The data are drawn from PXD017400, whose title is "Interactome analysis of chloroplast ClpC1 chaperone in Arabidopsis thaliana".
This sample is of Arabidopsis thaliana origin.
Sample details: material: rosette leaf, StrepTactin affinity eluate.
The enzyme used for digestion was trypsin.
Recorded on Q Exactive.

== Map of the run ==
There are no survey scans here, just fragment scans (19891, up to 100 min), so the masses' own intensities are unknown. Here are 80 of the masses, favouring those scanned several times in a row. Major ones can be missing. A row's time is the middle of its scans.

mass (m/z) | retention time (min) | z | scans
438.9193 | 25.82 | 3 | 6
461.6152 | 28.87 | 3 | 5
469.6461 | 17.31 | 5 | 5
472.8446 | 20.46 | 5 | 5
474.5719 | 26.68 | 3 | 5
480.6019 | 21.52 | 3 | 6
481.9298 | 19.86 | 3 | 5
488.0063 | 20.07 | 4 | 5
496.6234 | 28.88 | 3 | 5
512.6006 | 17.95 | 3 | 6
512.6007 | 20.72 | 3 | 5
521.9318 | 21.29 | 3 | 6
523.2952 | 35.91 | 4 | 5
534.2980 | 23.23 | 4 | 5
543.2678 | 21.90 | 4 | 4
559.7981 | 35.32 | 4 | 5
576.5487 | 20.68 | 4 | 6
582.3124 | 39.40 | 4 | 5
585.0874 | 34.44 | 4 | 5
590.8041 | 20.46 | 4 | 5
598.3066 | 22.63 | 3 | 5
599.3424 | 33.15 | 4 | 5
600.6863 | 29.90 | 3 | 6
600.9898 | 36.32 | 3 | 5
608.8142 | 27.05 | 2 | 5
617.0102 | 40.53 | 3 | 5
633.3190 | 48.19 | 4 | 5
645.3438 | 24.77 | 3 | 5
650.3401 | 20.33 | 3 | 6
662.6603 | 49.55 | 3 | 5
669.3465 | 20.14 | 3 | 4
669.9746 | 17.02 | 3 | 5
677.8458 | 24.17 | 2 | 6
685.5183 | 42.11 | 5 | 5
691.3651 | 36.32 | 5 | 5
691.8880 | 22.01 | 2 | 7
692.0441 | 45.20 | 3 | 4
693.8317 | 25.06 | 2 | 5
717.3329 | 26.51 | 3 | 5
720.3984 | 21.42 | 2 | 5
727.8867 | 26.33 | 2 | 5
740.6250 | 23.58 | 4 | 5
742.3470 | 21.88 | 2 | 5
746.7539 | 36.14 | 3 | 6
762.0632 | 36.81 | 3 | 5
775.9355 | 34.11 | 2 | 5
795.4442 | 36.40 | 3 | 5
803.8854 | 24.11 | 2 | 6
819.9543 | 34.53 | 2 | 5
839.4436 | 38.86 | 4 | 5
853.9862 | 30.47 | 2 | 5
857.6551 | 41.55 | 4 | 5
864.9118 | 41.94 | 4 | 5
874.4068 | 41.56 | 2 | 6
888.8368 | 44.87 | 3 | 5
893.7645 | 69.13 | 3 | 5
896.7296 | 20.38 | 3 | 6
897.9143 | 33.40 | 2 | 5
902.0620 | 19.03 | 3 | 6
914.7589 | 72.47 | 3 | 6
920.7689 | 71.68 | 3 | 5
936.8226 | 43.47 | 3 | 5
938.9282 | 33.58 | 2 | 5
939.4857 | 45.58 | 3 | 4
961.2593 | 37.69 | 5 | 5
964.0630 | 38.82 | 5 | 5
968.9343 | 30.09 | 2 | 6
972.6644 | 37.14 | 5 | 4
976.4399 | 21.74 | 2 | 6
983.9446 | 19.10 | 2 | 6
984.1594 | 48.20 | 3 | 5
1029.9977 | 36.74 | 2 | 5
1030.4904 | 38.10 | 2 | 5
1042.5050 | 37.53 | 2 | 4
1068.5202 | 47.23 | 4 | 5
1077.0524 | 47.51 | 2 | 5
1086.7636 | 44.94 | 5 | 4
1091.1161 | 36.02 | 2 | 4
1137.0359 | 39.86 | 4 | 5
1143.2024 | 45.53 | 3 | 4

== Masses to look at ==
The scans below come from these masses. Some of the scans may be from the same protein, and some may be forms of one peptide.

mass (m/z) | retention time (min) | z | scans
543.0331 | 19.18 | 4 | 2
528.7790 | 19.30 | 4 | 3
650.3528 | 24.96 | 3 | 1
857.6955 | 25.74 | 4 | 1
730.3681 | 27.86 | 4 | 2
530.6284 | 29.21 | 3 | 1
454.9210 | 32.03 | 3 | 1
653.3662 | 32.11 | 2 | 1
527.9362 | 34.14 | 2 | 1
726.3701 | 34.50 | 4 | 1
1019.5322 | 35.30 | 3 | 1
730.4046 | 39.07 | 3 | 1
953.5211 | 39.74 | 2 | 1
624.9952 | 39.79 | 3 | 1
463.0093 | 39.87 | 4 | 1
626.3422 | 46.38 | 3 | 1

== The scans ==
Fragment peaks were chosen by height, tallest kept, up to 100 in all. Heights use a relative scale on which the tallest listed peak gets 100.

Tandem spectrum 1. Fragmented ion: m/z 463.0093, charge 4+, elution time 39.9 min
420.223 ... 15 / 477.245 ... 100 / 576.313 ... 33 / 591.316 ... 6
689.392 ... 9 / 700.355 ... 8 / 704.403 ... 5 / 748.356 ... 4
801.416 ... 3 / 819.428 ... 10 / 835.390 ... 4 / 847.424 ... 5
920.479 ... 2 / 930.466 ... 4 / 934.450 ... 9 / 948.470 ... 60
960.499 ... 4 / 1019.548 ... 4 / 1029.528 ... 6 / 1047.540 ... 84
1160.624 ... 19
First choice: LSFKDIDEVILVGGSTR 0.99
Protein: Heat shock 70 kDa protein 6, chloroplastic (HSP70-6, Q9STW6) (or a close relative)
Peak assignments:
y5: 477.245
b9: 1047.540
b8: 948.470
y6: 576.313
b10: 1160.624
y4: 420.223
b7: 819.428
y7: 689.392
b5: 591.316
b9-H2O: 1029.528
b6: 704.403
a9: 1019.548
b8-H2O: 930.466
b7-H2O: 801.416
a8: 920.479

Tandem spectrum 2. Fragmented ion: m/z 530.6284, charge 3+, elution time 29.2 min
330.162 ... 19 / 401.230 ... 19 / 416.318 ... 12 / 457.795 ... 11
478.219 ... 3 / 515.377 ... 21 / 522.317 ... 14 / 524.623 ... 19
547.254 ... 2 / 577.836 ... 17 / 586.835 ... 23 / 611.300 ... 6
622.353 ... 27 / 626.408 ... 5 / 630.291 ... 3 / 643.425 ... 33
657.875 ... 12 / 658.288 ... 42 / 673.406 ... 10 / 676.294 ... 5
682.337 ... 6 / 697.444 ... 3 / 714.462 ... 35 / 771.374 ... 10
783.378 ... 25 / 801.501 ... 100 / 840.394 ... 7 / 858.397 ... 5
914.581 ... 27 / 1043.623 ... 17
First choice: QFAAEEISAQVLRK 0.99
Protein: Heat shock 70 kDa protein 6, chloroplastic (HSP70-6, Q9STW6) (or a close relative)
Peak assignments:
y7: 801.501
b6-H2O: 658.288
y6: 714.462
y5: 643.425
y8: 914.581
y11^2: 622.353
y10^2: 586.835
parent-H2O^3: 524.623
y9: 1043.623
y10-H2O^2: 577.836
y9^2: 522.317
y12^2: 657.875
y8^2: 457.795
b7-H2O: 771.374
y5-NH3: 626.408
b8-H2O: 858.397
b6: 676.294
y6-NH3: 697.444
b5: 547.254

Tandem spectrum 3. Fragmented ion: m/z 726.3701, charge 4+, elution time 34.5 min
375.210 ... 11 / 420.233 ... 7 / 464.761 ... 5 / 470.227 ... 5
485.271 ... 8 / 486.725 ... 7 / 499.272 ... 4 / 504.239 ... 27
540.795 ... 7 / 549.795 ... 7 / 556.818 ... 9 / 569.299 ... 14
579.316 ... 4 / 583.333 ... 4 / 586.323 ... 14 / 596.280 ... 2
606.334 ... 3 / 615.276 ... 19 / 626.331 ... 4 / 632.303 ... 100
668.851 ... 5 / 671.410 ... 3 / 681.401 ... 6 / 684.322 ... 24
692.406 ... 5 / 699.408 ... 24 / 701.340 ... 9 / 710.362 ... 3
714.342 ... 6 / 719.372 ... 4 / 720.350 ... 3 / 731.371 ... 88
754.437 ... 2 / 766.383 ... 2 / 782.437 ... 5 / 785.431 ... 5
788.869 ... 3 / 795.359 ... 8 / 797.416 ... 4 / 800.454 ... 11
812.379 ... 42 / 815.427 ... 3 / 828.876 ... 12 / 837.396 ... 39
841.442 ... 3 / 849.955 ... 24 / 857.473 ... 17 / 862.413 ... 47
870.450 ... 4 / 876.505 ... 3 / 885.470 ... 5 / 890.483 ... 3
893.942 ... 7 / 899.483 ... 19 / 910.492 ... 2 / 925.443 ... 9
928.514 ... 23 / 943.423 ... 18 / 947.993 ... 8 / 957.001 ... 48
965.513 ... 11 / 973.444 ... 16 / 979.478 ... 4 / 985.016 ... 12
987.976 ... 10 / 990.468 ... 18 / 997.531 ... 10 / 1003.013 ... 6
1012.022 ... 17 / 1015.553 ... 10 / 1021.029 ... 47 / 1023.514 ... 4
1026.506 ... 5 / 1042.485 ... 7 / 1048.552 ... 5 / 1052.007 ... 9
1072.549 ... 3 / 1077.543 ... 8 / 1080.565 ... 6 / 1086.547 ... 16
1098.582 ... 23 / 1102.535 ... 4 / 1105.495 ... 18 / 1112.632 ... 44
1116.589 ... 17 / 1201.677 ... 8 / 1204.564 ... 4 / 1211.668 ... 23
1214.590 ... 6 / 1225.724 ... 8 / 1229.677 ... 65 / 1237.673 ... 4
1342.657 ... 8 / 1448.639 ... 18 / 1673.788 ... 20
First choice: KQDITITGASTLPKDEVDQMVQEAER 0.99
Protein: Heat shock 70 kDa protein 6, chloroplastic (HSP70-6, Q9STW6)
Peak assignments:
y5: 632.303
y6: 731.371
b12: 1229.677
b18^2: 957.001
b19^2: 1021.029
y7: 862.413
y14^2: 837.396
y4: 504.239
PKDEVD internal: 684.322
b6: 699.408
b16^2: 849.955
b9: 928.514
b11-H2O: 1098.582
b12-H2O: 1211.668
y14: 1673.788
y5-NH3: 615.276
b17^2: 899.483
y8: 990.468
y12: 1448.639
y9: 1105.495
b11: 1116.589
b8: 857.473
b19-H2O^2: 1012.022
b20^2: 1086.547
y8-NH3: 973.444
b5: 586.323
b5-NH3: 569.299
y14-NH3^2: 828.876
b7: 800.454
y17^2: 987.976
b10: 1015.553
b10-H2O: 997.531
y19^2: 1052.007
b18-H2O^2: 947.993
a12: 1201.677
b20-H2O^2: 1077.543
b4: 485.271
b8-H2O^2: 420.233
y15^2: 893.942
b11-H2O^2: 549.795
y6-NH3: 714.342
b6-H2O: 681.401
b15^2: 785.431
b9^2: 464.761
PKDE internal: 470.227
b7-H2O: 782.437
y10: 1204.564
y17-NH3^2: 979.478
y20^2: 1102.535
b10-H2O^2: 499.272
y13^2: 788.869
b17-H2O^2: 890.483
b16-NH3^2: 841.442
a6: 671.410
b12-H2O^2: 606.334
b9-H2O: 910.492

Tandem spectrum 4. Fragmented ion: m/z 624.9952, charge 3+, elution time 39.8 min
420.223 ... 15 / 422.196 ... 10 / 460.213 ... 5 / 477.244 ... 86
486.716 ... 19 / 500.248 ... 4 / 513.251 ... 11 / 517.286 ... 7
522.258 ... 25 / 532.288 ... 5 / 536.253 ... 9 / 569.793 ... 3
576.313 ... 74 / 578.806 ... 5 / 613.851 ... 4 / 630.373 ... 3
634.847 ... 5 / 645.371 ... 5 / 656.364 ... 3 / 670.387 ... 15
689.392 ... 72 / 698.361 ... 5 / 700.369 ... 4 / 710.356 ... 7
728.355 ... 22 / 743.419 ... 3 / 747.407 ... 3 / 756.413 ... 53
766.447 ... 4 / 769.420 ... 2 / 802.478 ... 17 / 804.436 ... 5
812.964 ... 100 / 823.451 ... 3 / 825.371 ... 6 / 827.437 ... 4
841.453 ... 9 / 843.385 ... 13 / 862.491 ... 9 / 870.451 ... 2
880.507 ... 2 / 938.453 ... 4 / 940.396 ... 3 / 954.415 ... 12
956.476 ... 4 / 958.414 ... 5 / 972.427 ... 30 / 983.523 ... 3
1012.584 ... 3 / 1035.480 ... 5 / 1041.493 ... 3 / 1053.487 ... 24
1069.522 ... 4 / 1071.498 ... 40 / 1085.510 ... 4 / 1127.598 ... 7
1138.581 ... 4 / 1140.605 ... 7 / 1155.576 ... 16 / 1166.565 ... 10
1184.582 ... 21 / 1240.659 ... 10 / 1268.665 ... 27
Relative to scan 1, this peptide measures about 23.96 Da heavier. Shared peaks include scan 1's y4, y5, y6 and y7. Shifted by that mass: that scan's b6 to 728.355, b7 to 843.385, b8 to 972.427, b9 to 1071.498, b10 to 1184.582.
First choice: LSFKDIDEVILVGGSTR with an aluminium ion in place of three protons (+23.958 Da); the site is not settled 0.90
Protein: Heat shock 70 kDa protein 6, chloroplastic (HSP70-6, Q9STW6) (or a close relative)
Peak assignments:
y5: 477.244
y6: 576.313
y7: 689.392
b9: 1071.498
b8: 972.427
b9-H2O: 1053.487
b6: 728.355
b10: 1184.582
b8^2: 486.716
y8: 802.478
y4: 420.223
b7: 843.385
b8-H2O: 954.415
b10-H2O: 1166.565
b7^2: 422.196
b9^2: 536.253
b7-H2O: 825.371
y5-NH3: 460.213
y10-H2O: 1012.584

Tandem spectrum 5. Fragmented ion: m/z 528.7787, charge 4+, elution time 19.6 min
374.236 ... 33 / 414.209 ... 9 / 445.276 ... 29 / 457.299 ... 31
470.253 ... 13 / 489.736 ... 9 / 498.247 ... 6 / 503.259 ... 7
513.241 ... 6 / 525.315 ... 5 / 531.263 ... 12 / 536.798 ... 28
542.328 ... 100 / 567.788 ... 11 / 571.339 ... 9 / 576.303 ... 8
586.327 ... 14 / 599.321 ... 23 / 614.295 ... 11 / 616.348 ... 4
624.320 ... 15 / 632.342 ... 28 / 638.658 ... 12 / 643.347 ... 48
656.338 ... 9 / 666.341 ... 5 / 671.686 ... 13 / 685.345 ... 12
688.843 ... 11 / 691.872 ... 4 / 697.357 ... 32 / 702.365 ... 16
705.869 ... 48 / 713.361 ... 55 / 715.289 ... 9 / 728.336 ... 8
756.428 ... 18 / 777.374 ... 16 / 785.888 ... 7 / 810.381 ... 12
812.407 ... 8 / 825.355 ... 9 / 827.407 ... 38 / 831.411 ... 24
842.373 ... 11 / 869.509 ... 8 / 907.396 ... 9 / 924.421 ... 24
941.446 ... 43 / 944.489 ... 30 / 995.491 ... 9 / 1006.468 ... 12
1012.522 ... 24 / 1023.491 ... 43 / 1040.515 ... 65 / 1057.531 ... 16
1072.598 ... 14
First choice: VVRDENNNVKLEC[Carbamidomethyl]PAINK 0.99
Protein: Heat shock 70 kDa protein 6, chloroplastic (HSP70-6, Q9STW6)
Peak assignments:
y5: 542.328
b9: 1040.515
b6: 713.361
b12^2: 705.869
y11^2: 643.347
b8: 941.446
b9-NH3: 1023.491
b7: 827.407
y3: 374.236
b12-NH3^2: 697.357
y8: 944.489
y4: 445.276
y9^2: 536.798
b11-H2O^2: 632.342
b8-NH3: 924.421
a9: 1012.522
y7: 831.411
b5: 599.321
b13-NH3^2: 777.374
y6: 702.365
y9: 1072.598
y10^2: 586.327
y17^3: 671.686
KLEC[Carbamidomethyl] internal: 531.263
y6-NH3: 685.345
b7-NH3: 810.381
y16^3: 638.658
b7^2: 414.209
b10-NH3^2: 576.303
b13^2: 785.888
y12-NH3^2: 691.872

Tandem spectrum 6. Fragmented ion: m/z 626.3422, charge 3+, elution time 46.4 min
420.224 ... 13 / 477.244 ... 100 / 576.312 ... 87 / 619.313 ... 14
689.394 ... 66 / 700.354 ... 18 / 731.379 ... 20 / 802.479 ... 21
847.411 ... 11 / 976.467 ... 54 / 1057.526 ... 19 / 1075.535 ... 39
Relative to scan 1, the neutral mass is about 28.00 Da heavier. Shared peaks include that scan's y4, y5, y6 and y7. Moved by the same mass: that scan's b5 to 619.313, b7 to 847.411, b8 to 976.467, b9 to 1075.535.
First choice: [Formyl]-LSFKDIDEVILVGGSTR 0.60 or LS[Formyl]FKDIDEVILVGGSTR 0.25
Protein: Heat shock 70 kDa protein 6, chloroplastic (HSP70-6, Q9STW6) (or a close relative)
Peak assignments, assuming the first:
y5: 477.244
y6: 576.312
y7: 689.394
b8: 976.467
b9: 1075.535
y8: 802.479
b9-H2O: 1057.526
b5: 619.313
y4: 420.224
b7: 847.411

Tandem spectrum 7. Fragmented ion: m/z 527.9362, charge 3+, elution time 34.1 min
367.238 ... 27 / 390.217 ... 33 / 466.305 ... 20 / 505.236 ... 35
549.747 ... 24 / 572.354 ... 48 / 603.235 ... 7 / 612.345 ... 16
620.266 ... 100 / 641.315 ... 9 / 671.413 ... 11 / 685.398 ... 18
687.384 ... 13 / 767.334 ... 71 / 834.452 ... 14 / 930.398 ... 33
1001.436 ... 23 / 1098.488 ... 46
First choice: AVITVPAYFN[Deamidated]DSQR 0.98
Protein: Heat shock 70 kDa protein 6, chloroplastic (HSP70-6, Q9STW6) (or a close relative)
Peak assignments:
y5: 620.266
y6: 767.334
y9: 1098.488
y4: 505.236
y7: 930.398
b4-H2O: 367.238
y9^2: 549.747
y8: 1001.436
b5-H2O: 466.305
y5-NH3: 603.235

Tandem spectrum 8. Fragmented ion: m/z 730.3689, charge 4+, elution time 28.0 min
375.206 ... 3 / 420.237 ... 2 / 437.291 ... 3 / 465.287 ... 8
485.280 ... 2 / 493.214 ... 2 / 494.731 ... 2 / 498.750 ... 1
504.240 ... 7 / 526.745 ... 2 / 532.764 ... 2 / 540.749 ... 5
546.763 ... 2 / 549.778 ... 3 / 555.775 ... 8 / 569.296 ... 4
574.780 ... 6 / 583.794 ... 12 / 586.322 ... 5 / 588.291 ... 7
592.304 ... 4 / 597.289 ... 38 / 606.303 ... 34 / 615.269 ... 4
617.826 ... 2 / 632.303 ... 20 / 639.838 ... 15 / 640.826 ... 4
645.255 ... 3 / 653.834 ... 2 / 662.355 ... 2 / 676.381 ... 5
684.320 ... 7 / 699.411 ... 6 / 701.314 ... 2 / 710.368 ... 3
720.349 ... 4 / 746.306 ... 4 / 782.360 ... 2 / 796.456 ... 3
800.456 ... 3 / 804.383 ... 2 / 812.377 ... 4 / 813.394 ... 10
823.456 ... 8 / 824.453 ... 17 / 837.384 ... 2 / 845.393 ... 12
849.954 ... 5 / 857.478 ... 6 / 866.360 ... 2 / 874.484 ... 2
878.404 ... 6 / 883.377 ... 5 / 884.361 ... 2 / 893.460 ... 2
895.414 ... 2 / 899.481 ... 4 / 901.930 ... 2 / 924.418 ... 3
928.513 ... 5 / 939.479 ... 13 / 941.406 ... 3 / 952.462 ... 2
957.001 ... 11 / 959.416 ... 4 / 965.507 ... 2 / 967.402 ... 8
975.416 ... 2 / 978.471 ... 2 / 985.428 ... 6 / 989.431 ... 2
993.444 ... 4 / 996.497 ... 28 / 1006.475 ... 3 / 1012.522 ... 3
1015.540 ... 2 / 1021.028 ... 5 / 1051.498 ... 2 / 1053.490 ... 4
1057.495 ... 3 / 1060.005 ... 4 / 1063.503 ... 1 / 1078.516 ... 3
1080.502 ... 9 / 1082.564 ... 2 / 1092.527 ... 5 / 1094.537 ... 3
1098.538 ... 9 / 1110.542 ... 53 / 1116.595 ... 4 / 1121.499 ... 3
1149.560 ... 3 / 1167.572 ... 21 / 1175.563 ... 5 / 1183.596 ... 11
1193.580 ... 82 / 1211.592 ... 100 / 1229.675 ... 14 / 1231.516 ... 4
Against scan 3, the neutral mass is about 16.00 Da heavier. The peaks in common include scan 3's b11, b12, b16^2, b17^2, b18^2, b19^2, y4 and y5. Shifted by that mass, divided by the ion's charge: scan 3's b20^2 to 1094.537, y7 to 878.404, y8 to 1006.475, y9 to 1121.499, y14^2 to 845.393.
First choice: KQDITITGASTLPKDEVDQM[Oxidation]VQEAER 0.99
Protein: Heat shock 70 kDa protein 6, chloroplastic (HSP70-6, Q9STW6)
Peak assignments:
y20^2: 1110.542
y5: 632.303
b12: 1229.675
y14^2: 845.393
b18^2: 957.001
y14-CH4SO^2: 813.394
y4: 504.240
PKDEVD internal: 684.320
y7: 878.404
b6: 699.411
b8: 857.478
b19^2: 1021.028
b16^2: 849.954
b9: 928.513
b5: 586.322
b5-NH3: 569.296
b11: 1116.595
b17^2: 899.481
y5-NH3: 615.269
y19^2: 1060.005
b19-NH3^2: 1012.522
y9: 1121.499
b7: 800.456
y8: 1006.475
y9-CH4SO: 1057.495
b20^2: 1094.537
b8-H2O^2: 420.237
y19-NH3^2: 1051.498
y8-NH3: 989.431
b4: 485.280
y16^2: 952.462
b10: 1015.540
y15^2: 901.930
y8-H2O^2: 494.731

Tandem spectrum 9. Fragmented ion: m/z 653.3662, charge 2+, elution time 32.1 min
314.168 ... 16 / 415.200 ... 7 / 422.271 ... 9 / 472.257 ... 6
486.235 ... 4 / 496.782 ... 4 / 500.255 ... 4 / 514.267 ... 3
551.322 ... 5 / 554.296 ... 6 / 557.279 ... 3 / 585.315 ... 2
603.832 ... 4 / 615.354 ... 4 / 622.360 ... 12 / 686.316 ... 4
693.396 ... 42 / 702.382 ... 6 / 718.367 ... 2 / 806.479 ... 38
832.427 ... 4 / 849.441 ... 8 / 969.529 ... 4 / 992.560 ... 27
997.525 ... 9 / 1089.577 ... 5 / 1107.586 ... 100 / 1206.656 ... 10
First choice: VVDWLAAEFKK 0.99
Protein: Heat shock 70 kDa protein 6, chloroplastic (HSP70-6, Q9STW6)
Peak assignments:
y9: 1107.586
y6: 693.396
y7: 806.479
y8: 992.560
b3: 314.168
y5: 622.360
y10: 1206.656
y3: 422.271
DWL internal: 415.200
y9^2: 554.296
a4: 472.257
y9-H2O: 1089.577
y4: 551.322
y10^2: 603.832
b4: 500.255
DWLA internal: 486.235
y8^2: 496.782
VDWL internal: 514.267

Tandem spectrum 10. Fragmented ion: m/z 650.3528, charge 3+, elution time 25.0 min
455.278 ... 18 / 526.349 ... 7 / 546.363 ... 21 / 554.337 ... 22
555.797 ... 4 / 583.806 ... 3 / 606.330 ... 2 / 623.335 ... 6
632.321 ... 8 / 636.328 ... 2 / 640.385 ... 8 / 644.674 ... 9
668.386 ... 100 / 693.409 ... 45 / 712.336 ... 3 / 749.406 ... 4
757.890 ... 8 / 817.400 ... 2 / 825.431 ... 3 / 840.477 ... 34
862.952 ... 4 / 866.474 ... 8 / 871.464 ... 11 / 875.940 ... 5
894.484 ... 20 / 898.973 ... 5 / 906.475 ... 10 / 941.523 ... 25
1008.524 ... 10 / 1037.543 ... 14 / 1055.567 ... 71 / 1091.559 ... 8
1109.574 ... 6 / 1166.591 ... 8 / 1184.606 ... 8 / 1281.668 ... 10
First choice: RQAVVNPENTFFSVK[Carbamidomethyl]R 0.70
Protein: Heat shock 70 kDa protein 6, chloroplastic (HSP70-6, Q9STW6) (or a close relative), if the peptide is right
Peak assignments:
b6: 668.386
y8: 1055.567
y5: 693.409
y6: 840.477
y7: 941.523
b5: 554.337
b8: 894.484
b4: 455.278
y8-H2O: 1037.543
b9: 1008.524
y10: 1281.668
parent-NH3^3: 644.674
y9: 1184.606
b10-H2O: 1091.559
y9-H2O: 1166.591
y10-H2O^2: 632.321
a5: 526.349
b10: 1109.574
y9-H2O^2: 583.806

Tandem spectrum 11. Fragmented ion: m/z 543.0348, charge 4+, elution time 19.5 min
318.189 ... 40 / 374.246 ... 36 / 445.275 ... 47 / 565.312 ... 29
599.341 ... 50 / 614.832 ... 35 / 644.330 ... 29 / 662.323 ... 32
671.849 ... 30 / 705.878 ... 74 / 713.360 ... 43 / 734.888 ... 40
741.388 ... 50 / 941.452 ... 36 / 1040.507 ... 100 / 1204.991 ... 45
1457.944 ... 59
First choice: unassigned

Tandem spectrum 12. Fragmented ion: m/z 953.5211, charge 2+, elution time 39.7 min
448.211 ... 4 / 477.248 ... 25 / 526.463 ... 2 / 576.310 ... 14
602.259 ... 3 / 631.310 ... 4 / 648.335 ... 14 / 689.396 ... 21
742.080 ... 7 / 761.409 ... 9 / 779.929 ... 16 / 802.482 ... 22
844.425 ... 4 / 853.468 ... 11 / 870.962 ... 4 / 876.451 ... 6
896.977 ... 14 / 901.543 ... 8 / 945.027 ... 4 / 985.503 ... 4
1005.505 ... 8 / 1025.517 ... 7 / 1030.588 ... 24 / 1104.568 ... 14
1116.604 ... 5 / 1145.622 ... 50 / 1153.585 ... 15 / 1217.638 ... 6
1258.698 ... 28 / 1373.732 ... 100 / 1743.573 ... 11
First choice: no reliable match

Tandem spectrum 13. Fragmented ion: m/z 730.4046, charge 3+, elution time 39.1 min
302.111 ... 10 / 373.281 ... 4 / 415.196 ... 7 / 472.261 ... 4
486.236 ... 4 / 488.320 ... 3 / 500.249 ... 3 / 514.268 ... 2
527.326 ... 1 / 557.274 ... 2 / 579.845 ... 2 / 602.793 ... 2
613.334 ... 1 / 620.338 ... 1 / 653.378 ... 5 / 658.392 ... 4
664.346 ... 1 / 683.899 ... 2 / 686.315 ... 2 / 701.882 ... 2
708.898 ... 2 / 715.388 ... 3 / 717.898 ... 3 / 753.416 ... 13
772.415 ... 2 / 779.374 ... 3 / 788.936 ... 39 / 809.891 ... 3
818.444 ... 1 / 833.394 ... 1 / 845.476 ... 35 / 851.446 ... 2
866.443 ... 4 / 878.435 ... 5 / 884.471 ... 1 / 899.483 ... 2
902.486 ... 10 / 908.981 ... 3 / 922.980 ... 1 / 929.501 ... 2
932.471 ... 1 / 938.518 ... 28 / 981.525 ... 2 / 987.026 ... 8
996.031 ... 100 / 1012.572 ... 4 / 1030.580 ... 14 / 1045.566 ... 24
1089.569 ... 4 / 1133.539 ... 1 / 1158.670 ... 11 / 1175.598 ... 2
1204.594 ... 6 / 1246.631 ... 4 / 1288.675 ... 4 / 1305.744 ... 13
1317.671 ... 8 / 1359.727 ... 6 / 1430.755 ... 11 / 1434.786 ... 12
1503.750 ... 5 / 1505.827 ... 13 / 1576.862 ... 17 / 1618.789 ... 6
Compared with scan 9, this peptide measures about 883.47 Da heavier. The peaks in common include scan 9's b4. Shifted by that mass, divided by the ion's charge: scan 9's y3 to 1305.744 (y11 here), y4 to 1434.786 (y12 here), y5 to 1505.827 (y13 here), y6 to 1576.862 (y14 here), y8^2 to 938.518 (y16^2 here).
First choice: VVDWLAAEFKKDEGIDLLK 0.99
Protein: Heat shock 70 kDa protein 6, chloroplastic (HSP70-6, Q9STW6)
Peak assignments:
y17^2: 996.031
y14^2: 788.936
y15^2: 845.476
y16^2: 938.518
y18^2: 1045.566
y14: 1576.862
y9: 1030.580
y13^2: 753.416
y13: 1505.827
y11: 1305.744
y12: 1434.786
y10: 1158.670
y8: 902.486
y17-H2O^2: 987.026
DWL internal: 415.196
y11^2: 653.378
y3: 373.281
DWLA internal: 486.236
b8-H2O: 866.443
y9-H2O: 1012.572
y12^2: 717.898
b4: 500.249
VDWL internal: 514.268
y10^2: 579.845
y12-H2O^2: 708.898
b15^2: 851.446
b5: 613.334
y8-H2O: 884.471

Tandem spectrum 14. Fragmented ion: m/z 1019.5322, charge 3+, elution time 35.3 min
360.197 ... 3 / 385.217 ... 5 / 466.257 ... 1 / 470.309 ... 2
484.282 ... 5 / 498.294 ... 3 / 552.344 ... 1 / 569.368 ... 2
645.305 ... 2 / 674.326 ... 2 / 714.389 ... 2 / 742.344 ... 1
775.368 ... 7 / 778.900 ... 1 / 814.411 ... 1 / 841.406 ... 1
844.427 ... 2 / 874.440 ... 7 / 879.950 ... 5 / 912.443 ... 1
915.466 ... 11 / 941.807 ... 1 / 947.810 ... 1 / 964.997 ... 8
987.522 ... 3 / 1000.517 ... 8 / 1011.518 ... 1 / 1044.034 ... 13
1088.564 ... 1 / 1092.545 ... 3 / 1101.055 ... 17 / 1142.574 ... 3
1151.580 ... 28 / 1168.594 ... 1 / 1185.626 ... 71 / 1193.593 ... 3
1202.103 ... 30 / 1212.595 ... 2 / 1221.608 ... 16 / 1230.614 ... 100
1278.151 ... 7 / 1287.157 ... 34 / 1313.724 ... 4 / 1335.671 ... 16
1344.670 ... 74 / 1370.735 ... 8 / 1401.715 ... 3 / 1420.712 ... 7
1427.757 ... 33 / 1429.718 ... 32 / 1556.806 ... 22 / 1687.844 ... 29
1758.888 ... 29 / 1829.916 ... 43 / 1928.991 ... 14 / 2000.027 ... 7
First choice: VVGIDLGTTNSAVAAMEGGKPTIVTNAEGQR 0.99
Protein: Heat shock 70 kDa protein 6, chloroplastic (HSP70-6, Q9STW6) (or a close relative)
Peak assignments:
y25^2: 1230.614
y27^2: 1344.670
y11: 1185.626
y18: 1829.916
y26^2: 1287.157
y14: 1427.757
y29^2: 1429.718
y24^2: 1202.103
y17: 1758.888
y16: 1687.844
y23^2: 1151.580
y15: 1556.806
y22^2: 1101.055
y27-H2O^2: 1335.671
y25-H2O^2: 1221.608
y19: 1928.991
y21^2: 1044.034
y18^2: 915.466
y19^2: 964.997
y20^2: 1000.517
y13: 1370.735
y26-H2O^2: 1278.151
y7: 775.368
y29-H2O^2: 1420.712
y20: 2000.027
y8: 874.440
y17^2: 879.950
b5: 484.282
y12: 1313.724
y24-NH3^2: 1193.593
y22-NH3^2: 1092.545
y3: 360.197
y23-H2O^2: 1142.574
y9: 987.522
y16^2: 844.427
y6: 674.326
y14^2: 714.389
y10: 1088.564
y11-NH3: 1168.594
y15^2: 778.900

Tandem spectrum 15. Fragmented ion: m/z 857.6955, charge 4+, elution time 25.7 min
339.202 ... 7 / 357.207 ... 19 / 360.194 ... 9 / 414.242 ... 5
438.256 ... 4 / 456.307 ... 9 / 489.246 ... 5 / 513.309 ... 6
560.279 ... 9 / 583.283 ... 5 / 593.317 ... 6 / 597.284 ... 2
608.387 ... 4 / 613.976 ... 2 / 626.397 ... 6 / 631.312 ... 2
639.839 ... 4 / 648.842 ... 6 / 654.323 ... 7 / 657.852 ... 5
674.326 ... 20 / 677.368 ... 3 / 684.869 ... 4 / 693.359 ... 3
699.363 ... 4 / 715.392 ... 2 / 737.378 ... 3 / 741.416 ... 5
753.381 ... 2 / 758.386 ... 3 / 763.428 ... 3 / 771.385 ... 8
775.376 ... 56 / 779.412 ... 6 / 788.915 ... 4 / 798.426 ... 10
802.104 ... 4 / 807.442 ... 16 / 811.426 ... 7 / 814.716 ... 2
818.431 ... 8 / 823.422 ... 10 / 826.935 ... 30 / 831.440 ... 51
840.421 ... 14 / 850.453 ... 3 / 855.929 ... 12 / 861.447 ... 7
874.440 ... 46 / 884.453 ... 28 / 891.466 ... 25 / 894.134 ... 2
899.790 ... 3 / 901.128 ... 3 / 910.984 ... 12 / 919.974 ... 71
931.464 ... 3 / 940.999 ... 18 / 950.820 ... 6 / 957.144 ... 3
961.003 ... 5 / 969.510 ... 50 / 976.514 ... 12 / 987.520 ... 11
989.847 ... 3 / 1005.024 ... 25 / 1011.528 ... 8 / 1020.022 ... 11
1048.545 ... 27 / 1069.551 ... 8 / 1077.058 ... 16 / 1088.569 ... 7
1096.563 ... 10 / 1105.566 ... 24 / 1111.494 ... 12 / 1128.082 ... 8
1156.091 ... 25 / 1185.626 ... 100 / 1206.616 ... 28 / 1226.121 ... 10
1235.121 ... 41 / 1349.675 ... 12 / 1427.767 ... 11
Compared with scan 14, the neutral mass is about 371.18 Da heavier. The peaks in common include that scan's y3, y6, y7, y8, y9, y10, y11 and y14.
First choice: NEKVVGIDLGTTNSAVAAMEGGKPTIVTNAEGQR 0.90
Protein: Heat shock 70 kDa protein 6, chloroplastic (HSP70-6, Q9STW6) (or a close relative)
Peak assignments:
y11: 1185.626
y7: 775.376
y9-H2O: 969.510
y8: 874.440
b17-NH3^2: 826.935
y6: 674.326
y14: 1427.767
y9: 987.520
y3: 360.194
y5: 560.279
y10: 1088.569
y11^2: 593.317
y12-NH3^2: 648.842
y4: 489.246
y13-NH3^2: 677.368

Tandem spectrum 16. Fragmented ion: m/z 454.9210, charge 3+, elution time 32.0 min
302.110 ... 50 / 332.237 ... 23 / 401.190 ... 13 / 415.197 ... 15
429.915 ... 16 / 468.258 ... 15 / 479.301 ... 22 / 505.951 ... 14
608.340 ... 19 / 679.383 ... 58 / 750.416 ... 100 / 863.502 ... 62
Compared with scan 9, this peptide measures about 57.02 Da heavier. Shifted by that mass: that scan's y3 to 479.301, y4 to 608.340, y5 to 679.383, y6 to 750.416, y7 to 863.502.
First choice: VVDWLAAEFK[Carbamidomethyl]K 0.65 or VVDWLAAEFKK[Carbamidomethyl] 0.05
Protein: Heat shock 70 kDa protein 6, chloroplastic (HSP70-6, Q9STW6), if the peptide is right
Peak assignments, assuming the first:
y6: 750.416
y7: 863.502
y5: 679.383
y3: 479.301
y4: 608.340
DWL internal: 415.197

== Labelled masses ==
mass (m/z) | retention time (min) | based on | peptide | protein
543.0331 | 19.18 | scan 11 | unknown | -
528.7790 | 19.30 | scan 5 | VVRDENNNVKLEC[Carbamidomethyl]PAINK | HSP70-6
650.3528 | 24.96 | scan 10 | RQAVVNPENTFFSVK[Carbamidomethyl]R (uncertain) | HSP70-6 (or a close relative), if the peptide is right
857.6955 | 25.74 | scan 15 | NEKVVGIDLGTTNSAVAAMEGGKPTIVTNAEGQR | HSP70-6 (or a close relative)
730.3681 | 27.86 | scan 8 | KQDITITGASTLPKDEVDQM[Oxidation]VQEAER | HSP70-6
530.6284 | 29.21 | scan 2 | QFAAEEISAQVLRK | HSP70-6 (or a close relative)
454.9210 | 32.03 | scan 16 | VVDWLAAEFK[Carbamidomethyl]K (uncertain) | HSP70-6, if the peptide is right
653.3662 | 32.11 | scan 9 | VVDWLAAEFKK | HSP70-6
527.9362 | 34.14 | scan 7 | AVITVPAYFN[Deamidated]DSQR | HSP70-6 (or a close relative)
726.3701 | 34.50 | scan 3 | KQDITITGASTLPKDEVDQMVQEAER | HSP70-6
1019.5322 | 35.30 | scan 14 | VVGIDLGTTNSAVAAMEGGKPTIVTNAEGQR | HSP70-6 (or a close relative)
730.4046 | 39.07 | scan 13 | VVDWLAAEFKKDEGIDLLK | HSP70-6
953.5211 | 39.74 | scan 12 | unknown | -
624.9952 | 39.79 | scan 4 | LSFKDIDEVILVGGSTR with an aluminium ion in place of three protons (+23.958 Da) (unlocalised) | HSP70-6 (or a close relative)
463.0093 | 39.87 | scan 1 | LSFKDIDEVILVGGSTR | HSP70-6 (or a close relative)
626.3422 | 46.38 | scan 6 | [Formyl]-LSFKDIDEVILVGGSTR (site uncertain) | HSP70-6 (or a close relative)

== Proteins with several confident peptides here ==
- Scans 1, 2, 3, 4, 5, 6, 7, 8, 9, 13, 14 and 15: 9 peptides of Heat shock 70 kDa protein 6, chloroplastic (HSP70-6, Q9STW6). These scans cover residues 77-110, 167-198, 214-227, 307-325, 400-416 and 567-592 of its 718 residues. 5 of the peptides could also come from a close relative. Scans 10 and 16 may belong here too.